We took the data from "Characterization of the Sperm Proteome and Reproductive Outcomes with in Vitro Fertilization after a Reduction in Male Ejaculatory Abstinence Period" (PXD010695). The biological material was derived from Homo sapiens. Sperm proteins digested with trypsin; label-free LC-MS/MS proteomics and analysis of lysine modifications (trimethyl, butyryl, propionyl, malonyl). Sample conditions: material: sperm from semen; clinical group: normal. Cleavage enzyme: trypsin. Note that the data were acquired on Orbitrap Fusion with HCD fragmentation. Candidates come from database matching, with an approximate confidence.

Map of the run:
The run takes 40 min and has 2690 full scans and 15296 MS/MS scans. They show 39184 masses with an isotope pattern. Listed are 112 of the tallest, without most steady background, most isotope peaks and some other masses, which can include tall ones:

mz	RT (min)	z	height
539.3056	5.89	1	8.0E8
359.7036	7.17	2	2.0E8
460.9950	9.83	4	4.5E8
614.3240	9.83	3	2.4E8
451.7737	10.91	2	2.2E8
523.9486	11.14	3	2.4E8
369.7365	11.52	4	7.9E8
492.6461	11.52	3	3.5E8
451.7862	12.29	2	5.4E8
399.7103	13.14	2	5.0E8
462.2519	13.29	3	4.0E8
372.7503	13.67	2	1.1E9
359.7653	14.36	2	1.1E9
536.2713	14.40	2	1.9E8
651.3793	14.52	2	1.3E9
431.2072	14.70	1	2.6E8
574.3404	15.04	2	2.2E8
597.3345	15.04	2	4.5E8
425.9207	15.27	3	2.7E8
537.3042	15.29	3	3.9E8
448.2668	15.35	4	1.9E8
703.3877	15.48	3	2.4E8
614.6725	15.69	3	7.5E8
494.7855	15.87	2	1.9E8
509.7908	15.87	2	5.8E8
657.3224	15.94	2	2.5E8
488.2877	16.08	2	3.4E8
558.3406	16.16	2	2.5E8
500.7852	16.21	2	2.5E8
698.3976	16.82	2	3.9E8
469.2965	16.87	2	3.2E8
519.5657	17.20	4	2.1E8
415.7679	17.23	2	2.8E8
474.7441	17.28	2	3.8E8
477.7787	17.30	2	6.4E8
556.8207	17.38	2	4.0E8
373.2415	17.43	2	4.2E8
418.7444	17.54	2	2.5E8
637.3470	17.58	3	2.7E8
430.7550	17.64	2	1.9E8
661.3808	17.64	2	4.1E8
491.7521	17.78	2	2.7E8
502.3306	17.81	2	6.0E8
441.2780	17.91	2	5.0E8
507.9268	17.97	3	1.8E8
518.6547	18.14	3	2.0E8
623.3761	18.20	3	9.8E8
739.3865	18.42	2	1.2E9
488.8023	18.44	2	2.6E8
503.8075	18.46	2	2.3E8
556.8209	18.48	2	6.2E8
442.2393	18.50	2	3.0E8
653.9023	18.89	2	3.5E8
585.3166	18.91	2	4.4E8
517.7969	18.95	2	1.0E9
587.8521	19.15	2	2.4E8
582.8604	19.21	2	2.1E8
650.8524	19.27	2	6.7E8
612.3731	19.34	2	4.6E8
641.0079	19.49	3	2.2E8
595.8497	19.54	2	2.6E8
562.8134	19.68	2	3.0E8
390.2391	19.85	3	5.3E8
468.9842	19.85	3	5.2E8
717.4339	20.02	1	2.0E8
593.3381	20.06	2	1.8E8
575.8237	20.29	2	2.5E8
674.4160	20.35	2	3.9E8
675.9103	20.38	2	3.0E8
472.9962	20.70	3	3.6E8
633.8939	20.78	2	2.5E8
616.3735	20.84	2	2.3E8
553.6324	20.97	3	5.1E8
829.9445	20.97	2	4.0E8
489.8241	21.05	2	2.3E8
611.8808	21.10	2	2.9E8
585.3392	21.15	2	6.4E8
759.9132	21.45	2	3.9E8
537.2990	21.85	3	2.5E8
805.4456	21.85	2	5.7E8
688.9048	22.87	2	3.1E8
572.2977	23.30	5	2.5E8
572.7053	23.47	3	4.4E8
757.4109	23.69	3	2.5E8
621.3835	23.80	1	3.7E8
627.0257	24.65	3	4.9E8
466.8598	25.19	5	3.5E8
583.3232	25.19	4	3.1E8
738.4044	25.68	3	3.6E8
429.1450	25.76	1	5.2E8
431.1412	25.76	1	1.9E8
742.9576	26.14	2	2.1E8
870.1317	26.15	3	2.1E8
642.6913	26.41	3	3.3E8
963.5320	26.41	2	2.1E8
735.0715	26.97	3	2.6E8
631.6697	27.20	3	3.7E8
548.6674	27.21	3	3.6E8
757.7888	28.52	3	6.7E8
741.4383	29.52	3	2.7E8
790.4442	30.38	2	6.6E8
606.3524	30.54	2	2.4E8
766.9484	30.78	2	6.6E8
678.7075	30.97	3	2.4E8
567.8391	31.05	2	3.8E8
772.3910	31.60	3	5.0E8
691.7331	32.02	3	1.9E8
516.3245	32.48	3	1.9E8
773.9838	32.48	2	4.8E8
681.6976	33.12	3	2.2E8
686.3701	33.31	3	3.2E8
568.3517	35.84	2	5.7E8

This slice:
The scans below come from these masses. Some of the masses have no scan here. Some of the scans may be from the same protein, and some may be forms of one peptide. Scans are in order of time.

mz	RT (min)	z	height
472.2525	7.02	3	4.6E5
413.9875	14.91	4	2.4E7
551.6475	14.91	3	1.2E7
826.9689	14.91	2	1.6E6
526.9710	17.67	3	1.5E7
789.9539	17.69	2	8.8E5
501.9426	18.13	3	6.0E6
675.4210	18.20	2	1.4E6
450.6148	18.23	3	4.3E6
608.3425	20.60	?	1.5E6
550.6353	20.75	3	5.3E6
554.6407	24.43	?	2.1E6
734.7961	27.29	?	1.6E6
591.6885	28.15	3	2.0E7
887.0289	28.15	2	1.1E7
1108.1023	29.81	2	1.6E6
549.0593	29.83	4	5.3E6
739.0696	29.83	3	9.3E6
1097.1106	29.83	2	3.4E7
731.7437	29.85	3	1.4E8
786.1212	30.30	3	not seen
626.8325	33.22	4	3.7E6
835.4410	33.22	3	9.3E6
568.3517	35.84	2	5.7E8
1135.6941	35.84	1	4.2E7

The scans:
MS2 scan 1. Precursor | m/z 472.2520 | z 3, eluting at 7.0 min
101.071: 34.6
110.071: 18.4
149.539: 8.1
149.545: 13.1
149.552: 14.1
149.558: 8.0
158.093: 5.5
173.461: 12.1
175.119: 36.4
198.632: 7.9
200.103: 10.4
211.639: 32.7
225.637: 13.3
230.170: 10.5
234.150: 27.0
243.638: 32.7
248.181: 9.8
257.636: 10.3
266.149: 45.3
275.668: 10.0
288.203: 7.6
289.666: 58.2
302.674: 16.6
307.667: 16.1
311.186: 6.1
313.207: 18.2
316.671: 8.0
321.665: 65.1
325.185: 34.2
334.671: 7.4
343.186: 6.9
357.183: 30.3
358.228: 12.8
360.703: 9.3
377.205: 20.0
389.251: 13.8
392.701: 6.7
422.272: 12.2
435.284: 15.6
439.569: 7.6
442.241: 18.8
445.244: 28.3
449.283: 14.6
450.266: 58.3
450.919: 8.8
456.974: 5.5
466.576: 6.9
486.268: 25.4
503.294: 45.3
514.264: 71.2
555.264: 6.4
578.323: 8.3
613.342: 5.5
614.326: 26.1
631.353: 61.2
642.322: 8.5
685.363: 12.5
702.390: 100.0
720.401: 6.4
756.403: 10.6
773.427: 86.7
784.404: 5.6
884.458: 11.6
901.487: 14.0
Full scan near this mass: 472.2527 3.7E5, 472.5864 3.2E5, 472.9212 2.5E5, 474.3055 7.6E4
Interpreted peaks:
101.071	imm. Q
110.071	imm. H
158.093	y1-NH3+
175.119	y1+
200.103	int(QA)
230.170	tag ion
243.638	y4-NH3++
257.636	b2++
288.203	y2+
307.667	y5-NH3++
321.665	b3++
343.186	y6-NH3++
357.183	b4++
377.205	b1+
389.251	y3+
392.701	b5++
442.241	y8-H2O++
450.266	b2-CH4SO+
450.919	precursor-CH4SO+++
466.576	precursor-NH3+++
486.268	a2+
503.294	y4+
514.264	b2+
578.323	b3-CH4SO+
613.342	y5-H2O+
614.326	a3+
631.353	y5+
642.322	b3+
685.363	y6-NH3+
702.390	y6+
720.401	b5-CH4SO+
756.403	y7-NH3+
773.427	y7+
784.404	b5+
884.458	y8-NH3+
901.487	y8+
Top candidate: (+229.16)-M(+15.99)HQAAQNTIR
Confidence in the match: almost certain, 99%
Alternatives: n/a
Protein: BBSome-interacting protein 1 (BBIP1, A8MTZ0)

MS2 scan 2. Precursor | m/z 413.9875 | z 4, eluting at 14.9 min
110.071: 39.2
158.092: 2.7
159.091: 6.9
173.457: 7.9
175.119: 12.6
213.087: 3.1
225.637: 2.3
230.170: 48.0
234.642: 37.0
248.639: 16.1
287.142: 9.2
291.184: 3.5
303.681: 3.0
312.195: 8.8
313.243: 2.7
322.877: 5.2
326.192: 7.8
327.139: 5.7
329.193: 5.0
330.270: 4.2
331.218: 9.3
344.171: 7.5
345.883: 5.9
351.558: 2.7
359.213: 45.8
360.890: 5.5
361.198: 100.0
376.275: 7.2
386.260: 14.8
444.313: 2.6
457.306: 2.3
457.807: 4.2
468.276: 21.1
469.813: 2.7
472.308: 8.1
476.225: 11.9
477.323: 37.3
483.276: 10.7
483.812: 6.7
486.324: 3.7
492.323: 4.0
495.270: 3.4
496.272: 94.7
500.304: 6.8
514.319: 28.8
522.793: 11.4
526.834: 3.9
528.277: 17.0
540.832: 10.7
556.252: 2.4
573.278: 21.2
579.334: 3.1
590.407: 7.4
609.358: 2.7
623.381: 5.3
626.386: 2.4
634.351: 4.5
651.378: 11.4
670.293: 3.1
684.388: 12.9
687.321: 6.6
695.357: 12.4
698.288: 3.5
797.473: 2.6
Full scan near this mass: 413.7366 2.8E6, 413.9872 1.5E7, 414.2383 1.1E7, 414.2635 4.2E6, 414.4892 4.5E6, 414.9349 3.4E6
Interpreted peaks:
110.071	imm. H
158.092	y1-NH3+
159.091	imm. W
175.119	y1+
213.087	int(PD)
230.170	tag ion
248.639	b2++
287.142	y4++
322.877	b4+++
331.218	a1+
344.171	y2-NH3+
359.213	b1+
360.890	b5+++
361.198	y2+
444.313	int(K(+229.16)N-CO)
468.276	a2+
472.308	int(K(+229.16)N)
476.225	y3+
483.812	b4++
496.272	b2+
522.793	y6++
540.832	b5++
556.252	y4-NH3+
573.278	y4+
579.334	y7++
609.358	b3+
670.293	y5-NH3+
684.388	int(K(+229.16)NPD)
687.321	y5+
Top candidate: (+229.16)-EHIK(+229.16)NPDWR
Confidence in the match: almost certain, 99%
Alternatives: n/a
Protein: Importin subunit beta-1 (KPNB1, Q14974)

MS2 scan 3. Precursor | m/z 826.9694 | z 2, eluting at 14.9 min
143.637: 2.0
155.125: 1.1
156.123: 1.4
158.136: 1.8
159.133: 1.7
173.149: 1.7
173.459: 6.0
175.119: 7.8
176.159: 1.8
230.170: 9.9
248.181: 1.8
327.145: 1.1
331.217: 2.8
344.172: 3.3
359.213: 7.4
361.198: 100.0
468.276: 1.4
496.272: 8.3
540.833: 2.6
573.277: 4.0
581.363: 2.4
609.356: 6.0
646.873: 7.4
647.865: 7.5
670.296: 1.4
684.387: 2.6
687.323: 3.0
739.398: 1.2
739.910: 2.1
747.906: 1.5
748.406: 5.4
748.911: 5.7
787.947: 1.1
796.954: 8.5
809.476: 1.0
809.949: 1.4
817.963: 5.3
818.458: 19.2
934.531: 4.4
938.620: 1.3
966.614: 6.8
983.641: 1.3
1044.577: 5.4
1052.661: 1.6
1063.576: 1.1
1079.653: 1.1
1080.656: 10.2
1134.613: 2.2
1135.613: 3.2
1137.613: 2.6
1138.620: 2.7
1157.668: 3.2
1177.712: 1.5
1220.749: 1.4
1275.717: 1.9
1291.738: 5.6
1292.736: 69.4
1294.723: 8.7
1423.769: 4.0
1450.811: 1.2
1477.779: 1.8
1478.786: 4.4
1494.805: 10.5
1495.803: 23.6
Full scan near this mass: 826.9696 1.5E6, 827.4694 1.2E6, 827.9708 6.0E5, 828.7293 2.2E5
The same neutral mass as scan 2, in a different charge state and at about the same time. Recurring here: scan 2's b1+, b2+, b3+, b5++, y1+, y2+, y4+ and y5+.
Interpreted peaks:
175.119	y1+
230.170	tag ion
331.217	a1+
344.172	y2-NH3+
359.213	b1+
361.198	y2+
468.276	a2+
496.272	b2+
540.833	b5++
573.277	y4+
581.363	a3+
609.356	b3+
646.873	b7++
647.865	y8++
670.296	y5-NH3+
684.387	int(K(+229.16)NPD)
687.323	y5+
739.910	b8++
817.963	precursor-H2O++
818.458	precursor-NH3++
938.620	a4+
966.614	b4+
1044.577	y6+
1052.661	a5+
1080.656	b5+
1157.668	y7+
1177.712	b6+
1275.717	b7-NH3+
1292.736	b7+
1294.723	y8+
Top candidate: (+229.16)-EHIK(+229.16)NPDWR
Confidence in the match: almost certain, 99%
Alternatives: n/a
Protein: Importin subunit beta-1 (KPNB1, Q14974)

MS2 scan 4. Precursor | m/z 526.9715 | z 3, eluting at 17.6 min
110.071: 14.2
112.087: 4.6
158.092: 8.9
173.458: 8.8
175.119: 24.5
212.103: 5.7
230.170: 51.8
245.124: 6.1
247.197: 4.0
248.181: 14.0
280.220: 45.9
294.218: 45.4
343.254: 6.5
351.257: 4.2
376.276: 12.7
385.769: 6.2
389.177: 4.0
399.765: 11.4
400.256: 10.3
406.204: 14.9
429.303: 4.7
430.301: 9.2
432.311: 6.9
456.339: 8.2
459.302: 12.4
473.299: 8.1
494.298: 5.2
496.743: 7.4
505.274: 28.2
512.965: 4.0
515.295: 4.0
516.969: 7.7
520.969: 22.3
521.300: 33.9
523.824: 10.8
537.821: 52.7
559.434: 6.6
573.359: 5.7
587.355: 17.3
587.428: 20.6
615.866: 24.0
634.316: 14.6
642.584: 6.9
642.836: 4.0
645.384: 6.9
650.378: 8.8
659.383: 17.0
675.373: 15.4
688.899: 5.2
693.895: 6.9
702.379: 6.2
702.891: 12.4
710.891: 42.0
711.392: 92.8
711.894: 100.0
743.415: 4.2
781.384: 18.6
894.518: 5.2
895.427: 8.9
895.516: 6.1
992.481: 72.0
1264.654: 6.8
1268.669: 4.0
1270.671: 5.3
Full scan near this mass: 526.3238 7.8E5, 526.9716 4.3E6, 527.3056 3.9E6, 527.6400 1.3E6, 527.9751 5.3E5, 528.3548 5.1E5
Interpreted peaks:
112.087	imm. R-NH3
158.092	y1-NH3+
175.119	y1+
212.103	int(PN)
230.170	tag ion
245.124	y2-NH3+
294.218	b1++
389.177	y4-NH3+
399.765	b3++
406.204	y4+
473.299	b4++
496.743	y9++
505.274	y5+
520.969	precursor-H2O+++
521.300	precursor-NH3+++
537.821	b5++
559.434	a1+
587.355	b6++
587.428	b1+
615.866	b7++
634.316	y6+
650.378	b8-H2O++
659.383	b8++
693.895	b9-H2O++
702.891	b9++
781.384	y7+
895.427	y8+
992.481	y9+
Top candidate: (+229.16)-K(+229.16)PNFEVGSSR
Confidence in the match: almost certain, 99%
Alternatives: n/a
Protein: Anamorsin (CIAPIN1, Q6FI81)

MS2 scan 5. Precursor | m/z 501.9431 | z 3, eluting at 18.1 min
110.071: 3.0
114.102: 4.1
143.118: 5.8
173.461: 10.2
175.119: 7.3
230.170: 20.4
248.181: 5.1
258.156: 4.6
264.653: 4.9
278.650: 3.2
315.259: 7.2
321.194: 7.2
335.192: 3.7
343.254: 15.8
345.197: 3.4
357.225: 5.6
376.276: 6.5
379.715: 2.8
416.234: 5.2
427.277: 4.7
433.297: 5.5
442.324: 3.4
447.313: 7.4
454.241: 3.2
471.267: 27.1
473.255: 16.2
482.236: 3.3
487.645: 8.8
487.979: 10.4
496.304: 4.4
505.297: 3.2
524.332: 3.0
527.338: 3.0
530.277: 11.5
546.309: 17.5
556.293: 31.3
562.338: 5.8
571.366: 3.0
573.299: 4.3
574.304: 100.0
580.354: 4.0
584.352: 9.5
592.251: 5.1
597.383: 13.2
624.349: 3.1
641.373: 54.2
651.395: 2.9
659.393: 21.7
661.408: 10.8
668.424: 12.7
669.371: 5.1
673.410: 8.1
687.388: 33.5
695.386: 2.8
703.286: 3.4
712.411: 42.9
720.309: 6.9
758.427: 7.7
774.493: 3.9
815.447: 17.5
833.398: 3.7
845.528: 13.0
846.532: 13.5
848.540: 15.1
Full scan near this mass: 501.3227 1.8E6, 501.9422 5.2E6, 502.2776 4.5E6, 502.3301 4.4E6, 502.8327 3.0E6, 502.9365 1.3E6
Interpreted peaks: no ion series assigned
Top candidate: no peptide assigned

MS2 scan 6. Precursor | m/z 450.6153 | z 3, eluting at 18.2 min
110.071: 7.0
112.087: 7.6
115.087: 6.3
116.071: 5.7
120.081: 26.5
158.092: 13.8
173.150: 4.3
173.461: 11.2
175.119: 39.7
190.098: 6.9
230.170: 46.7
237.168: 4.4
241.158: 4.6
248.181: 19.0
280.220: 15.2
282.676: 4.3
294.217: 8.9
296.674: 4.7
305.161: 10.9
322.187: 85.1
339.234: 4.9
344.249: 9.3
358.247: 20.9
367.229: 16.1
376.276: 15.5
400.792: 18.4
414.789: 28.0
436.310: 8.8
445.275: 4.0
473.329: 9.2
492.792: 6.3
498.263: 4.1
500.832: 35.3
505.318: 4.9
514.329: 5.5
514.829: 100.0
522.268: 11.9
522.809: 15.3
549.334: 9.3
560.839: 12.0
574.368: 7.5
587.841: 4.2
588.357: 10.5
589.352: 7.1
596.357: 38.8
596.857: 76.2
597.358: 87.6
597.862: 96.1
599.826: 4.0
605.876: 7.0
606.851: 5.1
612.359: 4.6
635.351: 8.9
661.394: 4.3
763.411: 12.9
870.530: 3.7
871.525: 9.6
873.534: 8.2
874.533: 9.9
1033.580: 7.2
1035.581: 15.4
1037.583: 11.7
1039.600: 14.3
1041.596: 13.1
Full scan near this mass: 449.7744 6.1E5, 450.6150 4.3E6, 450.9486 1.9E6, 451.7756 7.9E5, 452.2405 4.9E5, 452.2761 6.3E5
Interpreted peaks:
112.087	imm. R-NH3
120.081	imm. F
158.092	y1-NH3+
175.119	y1+
230.170	tag ion
294.217	b1++
305.161	y2-NH3+
322.187	y2+
358.247	b2++
414.789	b3++
514.829	b5++
522.268	y4+
588.357	b6++
635.351	y5+
763.411	y6+
Top candidate: (+229.16)-K(+229.16)QLAEFR
Confidence in the match: almost certain, 99%
Alternatives: n/a
Protein: Cilia- and flagella-associated protein 263 (CFAP263, Q9H0I3)

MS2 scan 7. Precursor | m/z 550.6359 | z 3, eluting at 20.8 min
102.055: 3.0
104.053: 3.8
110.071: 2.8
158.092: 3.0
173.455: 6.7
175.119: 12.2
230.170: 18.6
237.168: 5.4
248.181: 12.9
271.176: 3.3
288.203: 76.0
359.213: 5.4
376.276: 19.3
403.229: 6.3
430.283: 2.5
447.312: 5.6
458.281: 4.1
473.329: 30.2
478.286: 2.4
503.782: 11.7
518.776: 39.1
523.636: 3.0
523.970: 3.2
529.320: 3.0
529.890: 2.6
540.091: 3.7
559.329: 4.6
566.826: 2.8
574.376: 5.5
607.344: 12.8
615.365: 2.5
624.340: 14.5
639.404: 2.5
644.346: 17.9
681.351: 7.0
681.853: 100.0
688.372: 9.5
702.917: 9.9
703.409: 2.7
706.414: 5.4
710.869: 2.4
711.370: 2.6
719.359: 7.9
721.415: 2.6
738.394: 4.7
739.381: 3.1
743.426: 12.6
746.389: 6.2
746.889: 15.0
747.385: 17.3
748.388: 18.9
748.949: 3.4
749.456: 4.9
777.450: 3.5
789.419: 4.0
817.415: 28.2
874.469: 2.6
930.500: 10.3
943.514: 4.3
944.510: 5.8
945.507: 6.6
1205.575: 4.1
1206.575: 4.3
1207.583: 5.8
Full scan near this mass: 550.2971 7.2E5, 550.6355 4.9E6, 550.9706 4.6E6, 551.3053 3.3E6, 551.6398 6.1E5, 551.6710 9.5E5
Interpreted peaks:
102.055	imm. E
104.053	imm. M
158.092	y1-NH3+
175.119	y1+
230.170	tag ion
271.176	y2-NH3+
288.203	y2+
359.213	b1+
403.229	y3+
430.283	a2+
458.281	b2+
503.782	y6++
529.320	b3+
566.826	b6++
624.340	b7++
644.346	b4+
681.853	b8++
719.359	int(DMK(+229.16)D)
738.394	b9++
Top candidate: (+229.16)-EVADMK(+229.16)DDLR
Confidence in the match: almost certain, 99%
Alternatives: n/a
Protein: Cilia- and flagella-associated protein 263 (CFAP263, Q9H0I3)

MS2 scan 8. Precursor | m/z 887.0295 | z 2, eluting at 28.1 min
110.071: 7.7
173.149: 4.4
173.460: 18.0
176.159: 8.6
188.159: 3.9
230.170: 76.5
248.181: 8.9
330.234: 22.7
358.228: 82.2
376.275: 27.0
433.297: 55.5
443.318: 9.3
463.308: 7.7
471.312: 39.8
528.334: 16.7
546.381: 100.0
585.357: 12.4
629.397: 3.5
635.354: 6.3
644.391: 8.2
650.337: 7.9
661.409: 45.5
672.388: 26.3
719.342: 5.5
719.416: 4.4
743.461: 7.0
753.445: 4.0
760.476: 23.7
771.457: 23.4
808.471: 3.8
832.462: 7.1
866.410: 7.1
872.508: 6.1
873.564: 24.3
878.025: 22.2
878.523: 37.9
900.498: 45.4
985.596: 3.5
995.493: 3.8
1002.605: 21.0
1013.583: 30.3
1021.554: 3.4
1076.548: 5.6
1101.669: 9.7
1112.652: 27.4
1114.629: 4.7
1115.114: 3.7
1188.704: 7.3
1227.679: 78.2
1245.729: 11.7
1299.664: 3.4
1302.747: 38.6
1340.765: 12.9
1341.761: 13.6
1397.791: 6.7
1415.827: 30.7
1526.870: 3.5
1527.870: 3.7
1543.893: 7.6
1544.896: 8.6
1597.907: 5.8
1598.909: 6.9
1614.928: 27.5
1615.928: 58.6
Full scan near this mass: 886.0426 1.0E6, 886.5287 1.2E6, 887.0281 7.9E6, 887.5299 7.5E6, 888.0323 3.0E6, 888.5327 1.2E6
Interpreted peaks:
230.170	tag ion
330.234	a1+
358.228	b1+
376.275	y1+
433.297	y2+
443.318	a2+
471.312	b2+
528.334	b3+
546.381	y3+
585.357	b4+
644.391	a5+
661.409	y4+
672.388	b5+
743.461	a6+
753.445	b6-H2O+
760.476	y5+
771.457	b6+
872.508	a7+
873.564	y6+
878.025	precursor-H2O++
878.523	precursor-NH3++
900.498	b7+
1002.605	y7+
1013.583	b8+
1101.669	y8+
1112.652	b9+
1188.704	y9+
1227.679	b10+
1245.729	y10+
1302.747	y11+
1340.765	b11+
1341.761	b11+ isotope
1397.791	b12+
1415.827	y12+
Top candidate: (+229.16)-QLGGSVELVDIGK(+229.16)
Confidence in the match: almost certain, 99%
Alternatives: n/a
Protein: Cytosolic non-specific dipeptidase (CNDP2, Q96KP4)

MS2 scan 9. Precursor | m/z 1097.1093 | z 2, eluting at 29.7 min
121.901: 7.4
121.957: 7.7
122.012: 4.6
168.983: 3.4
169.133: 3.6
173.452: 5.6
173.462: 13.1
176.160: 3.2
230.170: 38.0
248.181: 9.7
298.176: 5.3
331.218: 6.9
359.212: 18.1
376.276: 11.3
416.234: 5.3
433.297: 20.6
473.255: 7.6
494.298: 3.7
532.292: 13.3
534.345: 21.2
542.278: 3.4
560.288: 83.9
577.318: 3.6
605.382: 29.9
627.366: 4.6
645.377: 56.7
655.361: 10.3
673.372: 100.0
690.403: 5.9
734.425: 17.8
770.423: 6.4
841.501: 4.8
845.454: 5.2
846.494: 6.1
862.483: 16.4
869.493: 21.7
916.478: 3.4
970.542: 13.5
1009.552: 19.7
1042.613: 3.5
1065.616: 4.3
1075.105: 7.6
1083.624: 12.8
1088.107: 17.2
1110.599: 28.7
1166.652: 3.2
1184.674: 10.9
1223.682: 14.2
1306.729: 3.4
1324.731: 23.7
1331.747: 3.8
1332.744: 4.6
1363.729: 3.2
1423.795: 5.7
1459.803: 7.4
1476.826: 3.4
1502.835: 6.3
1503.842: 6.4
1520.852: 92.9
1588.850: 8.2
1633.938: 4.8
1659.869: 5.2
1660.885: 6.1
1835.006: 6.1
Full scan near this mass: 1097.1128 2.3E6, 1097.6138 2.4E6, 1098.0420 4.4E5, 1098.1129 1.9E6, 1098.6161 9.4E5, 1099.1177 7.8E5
Interpreted peaks:
230.170	tag ion
298.176	int(SIP)
331.218	a1+
359.212	b1+
376.276	y1+
416.234	b2+
433.297	y2+
473.255	b3+
532.292	a4+
534.345	y3+
542.278	b4-H2O+
560.288	b4+
605.382	y4+
645.377	a5+
655.361	b5-H2O+
673.372	b5+
734.425	y5+
770.423	b6+
841.501	a7+
845.454	y6-NH3+
862.483	y6+
869.493	b7+
970.542	b8+
1009.552	y7+
1065.616	b9-H2O+
1083.624	b9+
1088.107	precursor-H2O++
1110.599	y8+
1166.652	b10-H2O+
1184.674	b10+
1223.682	y9+
1306.729	y10-H2O+
1324.731	y10+
1331.747	b11+
1332.744	b11+ isotope
1423.795	y11+
1459.803	b12+
1502.835	y12-H2O+
1503.842	y12-H2O+ isotope
1520.852	y12+
1588.850	b13+
1633.938	y13+
1659.869	b14+
1660.885	b14+ isotope
1835.006	y16+
Top candidate: (+229.16)-EGGSIPVTLTFQEATGK(+229.16)
Confidence in the match: almost certain, 99%
Alternatives: n/a
Protein: Cytosolic non-specific dipeptidase (CNDP2, Q96KP4)

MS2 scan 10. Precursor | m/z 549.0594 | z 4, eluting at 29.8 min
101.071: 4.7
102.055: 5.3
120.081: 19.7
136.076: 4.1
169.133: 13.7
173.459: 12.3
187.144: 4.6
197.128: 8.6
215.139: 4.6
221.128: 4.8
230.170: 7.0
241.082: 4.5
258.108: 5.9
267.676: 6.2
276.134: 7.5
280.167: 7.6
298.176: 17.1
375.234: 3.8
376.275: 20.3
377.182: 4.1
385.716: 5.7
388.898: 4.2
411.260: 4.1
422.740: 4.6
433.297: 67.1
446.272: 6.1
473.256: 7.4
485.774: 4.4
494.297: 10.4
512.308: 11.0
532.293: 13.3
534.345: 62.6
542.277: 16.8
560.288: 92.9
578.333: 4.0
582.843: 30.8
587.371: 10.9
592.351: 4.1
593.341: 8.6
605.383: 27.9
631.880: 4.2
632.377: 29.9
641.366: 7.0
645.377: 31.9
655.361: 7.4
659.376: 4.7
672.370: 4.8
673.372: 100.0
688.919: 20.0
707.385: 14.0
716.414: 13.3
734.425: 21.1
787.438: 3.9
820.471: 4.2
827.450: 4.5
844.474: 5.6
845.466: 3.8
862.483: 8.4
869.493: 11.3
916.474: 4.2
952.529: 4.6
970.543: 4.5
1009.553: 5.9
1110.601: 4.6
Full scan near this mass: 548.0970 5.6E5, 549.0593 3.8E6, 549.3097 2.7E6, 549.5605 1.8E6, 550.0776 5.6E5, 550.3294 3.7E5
The same neutral mass as scan 9, in a different charge state and at about the same time. Recurring here: that scan's y1+, y2+, y3+, y4+, y5+, y6+, y7+ and y8+.
Interpreted peaks:
101.071	imm. Q
102.055	imm. E
120.081	imm. F
169.133	int(PV-CO)
187.144	int(TL-CO)
197.128	int(PV)
215.139	int(TL)
230.170	tag ion
258.108	int(QE)
267.676	y3++
276.134	int(FQ)
280.167	int(SIP-H2O)
298.176	int(SIP)
376.275	y1+
377.182	int(TFQ)
411.260	int(IPVT)
422.740	y6-H2O++
433.297	y2+
473.256	b3+
512.308	int(PVTLT)
532.293	a4+
534.345	y3+
542.277	b4-H2O+
560.288	b4+
587.371	y4-H2O+
605.383	y4+
645.377	a5+
655.361	b5-H2O+
659.376	int(PVTLTF)
673.372	b5+
716.414	y5-H2O+
734.425	y5+
844.474	y6-H2O+
862.483	y6+
869.493	b7+
952.529	b8-H2O+
970.543	b8+
1009.553	y7+
1110.601	y8+
Top candidate: (+229.16)-EGGSIPVTLTFQEATGK(+229.16)
Confidence in the match: almost certain, 99%
Alternatives: n/a
Protein: Cytosolic non-specific dipeptidase (CNDP2, Q96KP4)
Further peaks fit a co-eluting peptide: (+229.16)-K(+229.16)HPEVDVLINFASLR (4+, m/z 549.83): y3+ 375.234, y4+ 446.272, y5+ 593.341, y6+ 707.385, y7+ 820.471

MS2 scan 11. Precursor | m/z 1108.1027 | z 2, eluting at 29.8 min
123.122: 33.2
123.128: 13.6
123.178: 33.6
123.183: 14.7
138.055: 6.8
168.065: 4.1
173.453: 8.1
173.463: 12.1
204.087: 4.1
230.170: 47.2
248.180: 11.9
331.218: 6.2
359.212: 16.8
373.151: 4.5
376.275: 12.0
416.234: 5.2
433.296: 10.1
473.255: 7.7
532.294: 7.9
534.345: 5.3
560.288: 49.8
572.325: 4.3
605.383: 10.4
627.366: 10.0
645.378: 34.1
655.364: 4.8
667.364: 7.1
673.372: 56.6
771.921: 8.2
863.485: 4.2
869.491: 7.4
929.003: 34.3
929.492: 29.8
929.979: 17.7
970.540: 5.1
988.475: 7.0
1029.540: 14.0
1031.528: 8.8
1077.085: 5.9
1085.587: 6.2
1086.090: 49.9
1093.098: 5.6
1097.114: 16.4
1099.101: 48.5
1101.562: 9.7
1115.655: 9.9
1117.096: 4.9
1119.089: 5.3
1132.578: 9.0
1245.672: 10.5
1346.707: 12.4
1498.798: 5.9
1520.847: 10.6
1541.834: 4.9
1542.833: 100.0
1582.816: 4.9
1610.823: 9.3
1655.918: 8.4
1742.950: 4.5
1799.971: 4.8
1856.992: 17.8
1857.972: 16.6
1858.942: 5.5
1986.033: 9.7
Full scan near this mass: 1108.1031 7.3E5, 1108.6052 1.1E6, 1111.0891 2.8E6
Against scan 10, the neutral mass is about 21.98 Da heavier. The peaks in common include scan 10's b4+, b5+, b7+, b8+, y1+, y2+, y3+ and y4+. Moved by the same mass: that scan's y7+ to 1031.528, y8+ to 1132.578.
Interpreted peaks:
230.170	tag ion
331.218	a1+
359.212	b1+
376.275	y1+
416.234	b2+
433.296	y2+
473.255	b3+
532.294	a4+
534.345	y3+
560.288	b4+
605.383	y4+
645.378	a5+
655.364	b5-H2O+
673.372	b5+
771.921	y12++
869.491	b7+
929.003	y16++
970.540	b8+
1031.528	y7+
1099.101	precursor-H2O++
1132.578	y8+
1245.672	y9+
1346.707	y10+
1542.833	y12+
1610.823	b13+
1655.918	y13+
1742.950	y14+
1799.971	y15+
1856.992	y16+
Top candidate: (+229.16)-EGGSIPVTLTFQEATGK(+229.16), carrying a sodium ion in place of a proton (+21.982 Da) at an undetermined site
Confidence in the match: highly likely, 90%
Alternatives: n/a
Protein: Cytosolic non-specific dipeptidase (CNDP2, Q96KP4)

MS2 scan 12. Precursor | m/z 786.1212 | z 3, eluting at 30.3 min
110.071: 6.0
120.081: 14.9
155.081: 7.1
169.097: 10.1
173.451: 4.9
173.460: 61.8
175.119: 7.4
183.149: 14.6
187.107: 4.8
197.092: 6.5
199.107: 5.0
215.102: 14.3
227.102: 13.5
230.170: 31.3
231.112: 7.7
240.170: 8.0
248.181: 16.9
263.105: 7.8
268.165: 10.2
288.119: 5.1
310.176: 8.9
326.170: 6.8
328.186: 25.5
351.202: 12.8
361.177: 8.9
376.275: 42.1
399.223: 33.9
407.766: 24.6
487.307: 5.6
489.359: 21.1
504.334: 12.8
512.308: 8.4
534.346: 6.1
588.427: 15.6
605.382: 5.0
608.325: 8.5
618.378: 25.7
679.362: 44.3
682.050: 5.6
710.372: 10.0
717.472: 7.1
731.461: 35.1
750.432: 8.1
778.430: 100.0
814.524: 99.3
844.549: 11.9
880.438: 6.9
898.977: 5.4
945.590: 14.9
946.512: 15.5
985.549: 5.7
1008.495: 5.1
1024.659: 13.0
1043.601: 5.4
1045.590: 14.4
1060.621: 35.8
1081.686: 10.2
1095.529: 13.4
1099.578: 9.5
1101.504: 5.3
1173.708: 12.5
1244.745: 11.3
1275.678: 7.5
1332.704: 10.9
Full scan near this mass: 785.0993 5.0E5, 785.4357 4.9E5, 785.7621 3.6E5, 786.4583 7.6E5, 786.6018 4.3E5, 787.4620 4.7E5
Interpreted peaks:
155.081	int(GP)
169.097	int(PA)
199.107	int(PE-CO)
227.102	int(PE)
230.170	tag ion
268.165	int(AVP)
288.119	int(TEG)
326.170	int(PEV)
376.275	y1+
407.766	y5++
489.359	y2+
588.427	y3+
608.325	b3+
679.362	b4+
717.472	y4+
750.432	a5+
778.430	b5+
814.524	y5+
946.512	b7+
1024.659	y7+
1045.590	b8+
1081.686	y8+
1275.678	b10+
1332.704	b11+
Top candidate: (+229.16)-YSQAVPAVTEGPIPEVLK(+229.16)
Confidence in the match: almost certain, 99%
Alternatives: n/a
Protein: Cathepsin D (CTSD, P07339)

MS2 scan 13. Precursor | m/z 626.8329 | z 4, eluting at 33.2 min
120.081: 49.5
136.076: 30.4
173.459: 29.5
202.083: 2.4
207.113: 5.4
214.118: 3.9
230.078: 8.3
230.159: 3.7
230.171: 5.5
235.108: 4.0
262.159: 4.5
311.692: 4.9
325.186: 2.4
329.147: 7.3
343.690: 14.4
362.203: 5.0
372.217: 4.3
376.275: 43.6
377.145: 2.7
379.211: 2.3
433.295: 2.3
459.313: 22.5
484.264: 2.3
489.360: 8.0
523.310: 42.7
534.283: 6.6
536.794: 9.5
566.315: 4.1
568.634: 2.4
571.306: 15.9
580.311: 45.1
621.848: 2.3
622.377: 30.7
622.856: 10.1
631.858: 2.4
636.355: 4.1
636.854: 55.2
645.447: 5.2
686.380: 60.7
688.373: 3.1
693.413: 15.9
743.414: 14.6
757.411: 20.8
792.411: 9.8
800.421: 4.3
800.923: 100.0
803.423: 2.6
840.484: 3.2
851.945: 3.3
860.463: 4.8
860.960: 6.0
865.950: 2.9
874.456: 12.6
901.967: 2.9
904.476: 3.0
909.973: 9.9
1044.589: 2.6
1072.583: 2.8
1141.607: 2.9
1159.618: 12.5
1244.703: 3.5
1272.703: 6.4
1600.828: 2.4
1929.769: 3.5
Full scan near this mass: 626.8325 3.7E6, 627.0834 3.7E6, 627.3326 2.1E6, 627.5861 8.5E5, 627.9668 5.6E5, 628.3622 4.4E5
Interpreted peaks:
120.081	imm. F
136.076	imm. Y
202.083	int(ND-CO)
207.113	int(AY-CO)
214.118	int(VN)
230.078	int(ND)
230.159	y2-CH4SO++
230.171	tag ion
235.108	int(AY)
262.159	y2++
311.692	y3-CH4SO++
329.147	int(VND)
343.690	y3++
372.217	b4++
376.275	y1+
377.145	int(NDF)
379.211	y4++
459.313	y2-CH4SO+
523.310	y2+
536.794	b7++
571.306	b8-H2O++
580.311	b8++
622.377	y3-CH4SO+
636.854	b9++
686.380	y3+
693.413	y4-CH4SO+
757.411	y4+
792.411	b12-NH3++
800.923	b12++
840.484	y5-CH4SO+
865.950	b13-NH3++
874.456	b13++
904.476	y5+
909.973	b14++
1044.589	a7+
1072.583	b7+
1141.607	b8-H2O+
1159.618	b8+
1244.703	a9+
1272.703	b9+
1600.828	b12+
Top candidate: (+229.16)-RLEDLSESIVNDFAYM(+15.99)K(+229.16)
Confidence in the match: almost certain, 99%
Alternatives: n/a
Protein: Transmembrane emp24 domain-containing protein 10 (TMED10, P49755)

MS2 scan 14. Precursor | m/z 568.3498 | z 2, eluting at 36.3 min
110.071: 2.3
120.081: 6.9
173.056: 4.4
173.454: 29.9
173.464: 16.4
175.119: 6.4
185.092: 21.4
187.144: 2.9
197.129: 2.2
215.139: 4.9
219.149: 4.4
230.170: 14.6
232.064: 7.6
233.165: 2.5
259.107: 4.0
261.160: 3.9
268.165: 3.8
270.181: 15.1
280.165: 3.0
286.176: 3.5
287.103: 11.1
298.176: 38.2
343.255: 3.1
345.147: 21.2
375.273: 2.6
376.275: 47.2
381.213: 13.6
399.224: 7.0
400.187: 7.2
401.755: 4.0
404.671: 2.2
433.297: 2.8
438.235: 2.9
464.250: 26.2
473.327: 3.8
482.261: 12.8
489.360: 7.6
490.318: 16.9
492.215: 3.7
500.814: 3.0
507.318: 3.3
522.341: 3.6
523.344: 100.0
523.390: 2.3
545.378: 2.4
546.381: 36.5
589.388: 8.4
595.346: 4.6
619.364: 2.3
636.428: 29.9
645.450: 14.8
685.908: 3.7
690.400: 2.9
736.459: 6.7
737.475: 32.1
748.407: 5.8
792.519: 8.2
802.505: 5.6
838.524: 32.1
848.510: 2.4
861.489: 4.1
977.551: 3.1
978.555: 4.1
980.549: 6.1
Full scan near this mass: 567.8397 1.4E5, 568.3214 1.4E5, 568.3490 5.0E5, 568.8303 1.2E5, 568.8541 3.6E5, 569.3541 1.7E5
Interpreted peaks:
120.081	imm. F
185.092	b2+
187.144	int(LT-CO)
197.129	int(LT-H2O)
215.139	int(LT)
230.170	tag ion
233.165	int(LF-CO)
261.160	int(LF)
268.165	int(ALT-H2O)
270.181	a3+
280.165	b3-H2O+
286.176	int(ALT)
298.176	b3+
376.275	y1+
381.213	b4-H2O+
399.224	b4+
482.261	b5-H2O+
523.344	y2+
595.346	b6-H2O+
636.428	y3+
737.475	y4+
838.524	y5+
Top candidate: (+42.01)-AALTTLFK(+229.16)
Confidence in the match: almost certain, 99%
Alternatives: n/a
Protein: Cytosolic non-specific dipeptidase (CNDP2, Q96KP4)

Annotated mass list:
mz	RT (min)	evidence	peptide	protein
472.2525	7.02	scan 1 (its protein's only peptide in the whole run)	(+229.16)-M(+15.99)HQAAQNTIR	BBIP1 (rests on one peptide)
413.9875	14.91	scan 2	(+229.16)-EHIK(+229.16)NPDWR	KPNB1
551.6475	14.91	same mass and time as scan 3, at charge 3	(+229.16)-EHIK(+229.16)NPDWR	KPNB1
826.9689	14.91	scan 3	(+229.16)-EHIK(+229.16)NPDWR	KPNB1
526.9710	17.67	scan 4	(+229.16)-K(+229.16)PNFEVGSSR	CIAPIN1
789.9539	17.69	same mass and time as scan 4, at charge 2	(+229.16)-K(+229.16)PNFEVGSSR	CIAPIN1
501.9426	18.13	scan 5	not assigned	-
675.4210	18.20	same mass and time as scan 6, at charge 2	(+229.16)-K(+229.16)QLAEFR	CFAP263
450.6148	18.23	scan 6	(+229.16)-K(+229.16)QLAEFR	CFAP263
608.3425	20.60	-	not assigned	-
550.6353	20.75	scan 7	(+229.16)-EVADMK(+229.16)DDLR	CFAP263
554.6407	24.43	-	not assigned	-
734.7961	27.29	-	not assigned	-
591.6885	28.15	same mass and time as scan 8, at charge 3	(+229.16)-QLGGSVELVDIGK(+229.16)	CNDP2
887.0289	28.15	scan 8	(+229.16)-QLGGSVELVDIGK(+229.16)	CNDP2
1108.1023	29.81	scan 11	(+229.16)-EGGSIPVTLTFQEATGK(+229.16) and a sodium ion in place of a proton (+21.982 Da), position not fixed by the fragments	CNDP2
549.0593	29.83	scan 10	(+229.16)-EGGSIPVTLTFQEATGK(+229.16)	CNDP2
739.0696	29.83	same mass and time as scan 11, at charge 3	(+229.16)-EGGSIPVTLTFQEATGK(+229.16), carrying a sodium ion in place of a proton (+21.982 Da) at an undetermined site	CNDP2
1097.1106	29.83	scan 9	(+229.16)-EGGSIPVTLTFQEATGK(+229.16)	CNDP2
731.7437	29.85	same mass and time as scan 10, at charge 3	(+229.16)-EGGSIPVTLTFQEATGK(+229.16)	CNDP2
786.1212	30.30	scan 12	(+229.16)-YSQAVPAVTEGPIPEVLK(+229.16)	CTSD
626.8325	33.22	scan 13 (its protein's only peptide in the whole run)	(+229.16)-RLEDLSESIVNDFAYM(+15.99)K(+229.16)	TMED10 (rests on one peptide)
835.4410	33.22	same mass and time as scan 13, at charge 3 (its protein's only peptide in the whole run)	(+229.16)-RLEDLSESIVNDFAYM(+15.99)K(+229.16)	TMED10 (rests on one peptide)
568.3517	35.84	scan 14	(+42.01)-AALTTLFK(+229.16)	CNDP2
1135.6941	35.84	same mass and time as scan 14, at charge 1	(+42.01)-AALTTLFK(+229.16)	CNDP2

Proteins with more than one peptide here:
- Scans 6 and 7: 2 peptides of Cilia- and flagella-associated protein 263 (CFAP263, Q9H0I3). These scans cover residues 107-116 and 311-317 of its 377 residues.
- Scans 8, 9, 10, 11 and 14: 3 peptides of Cytosolic non-specific dipeptidase (CNDP2, Q96KP4). These scans cover residues 2-9, 54-66 and 414-430 of its 475 residues.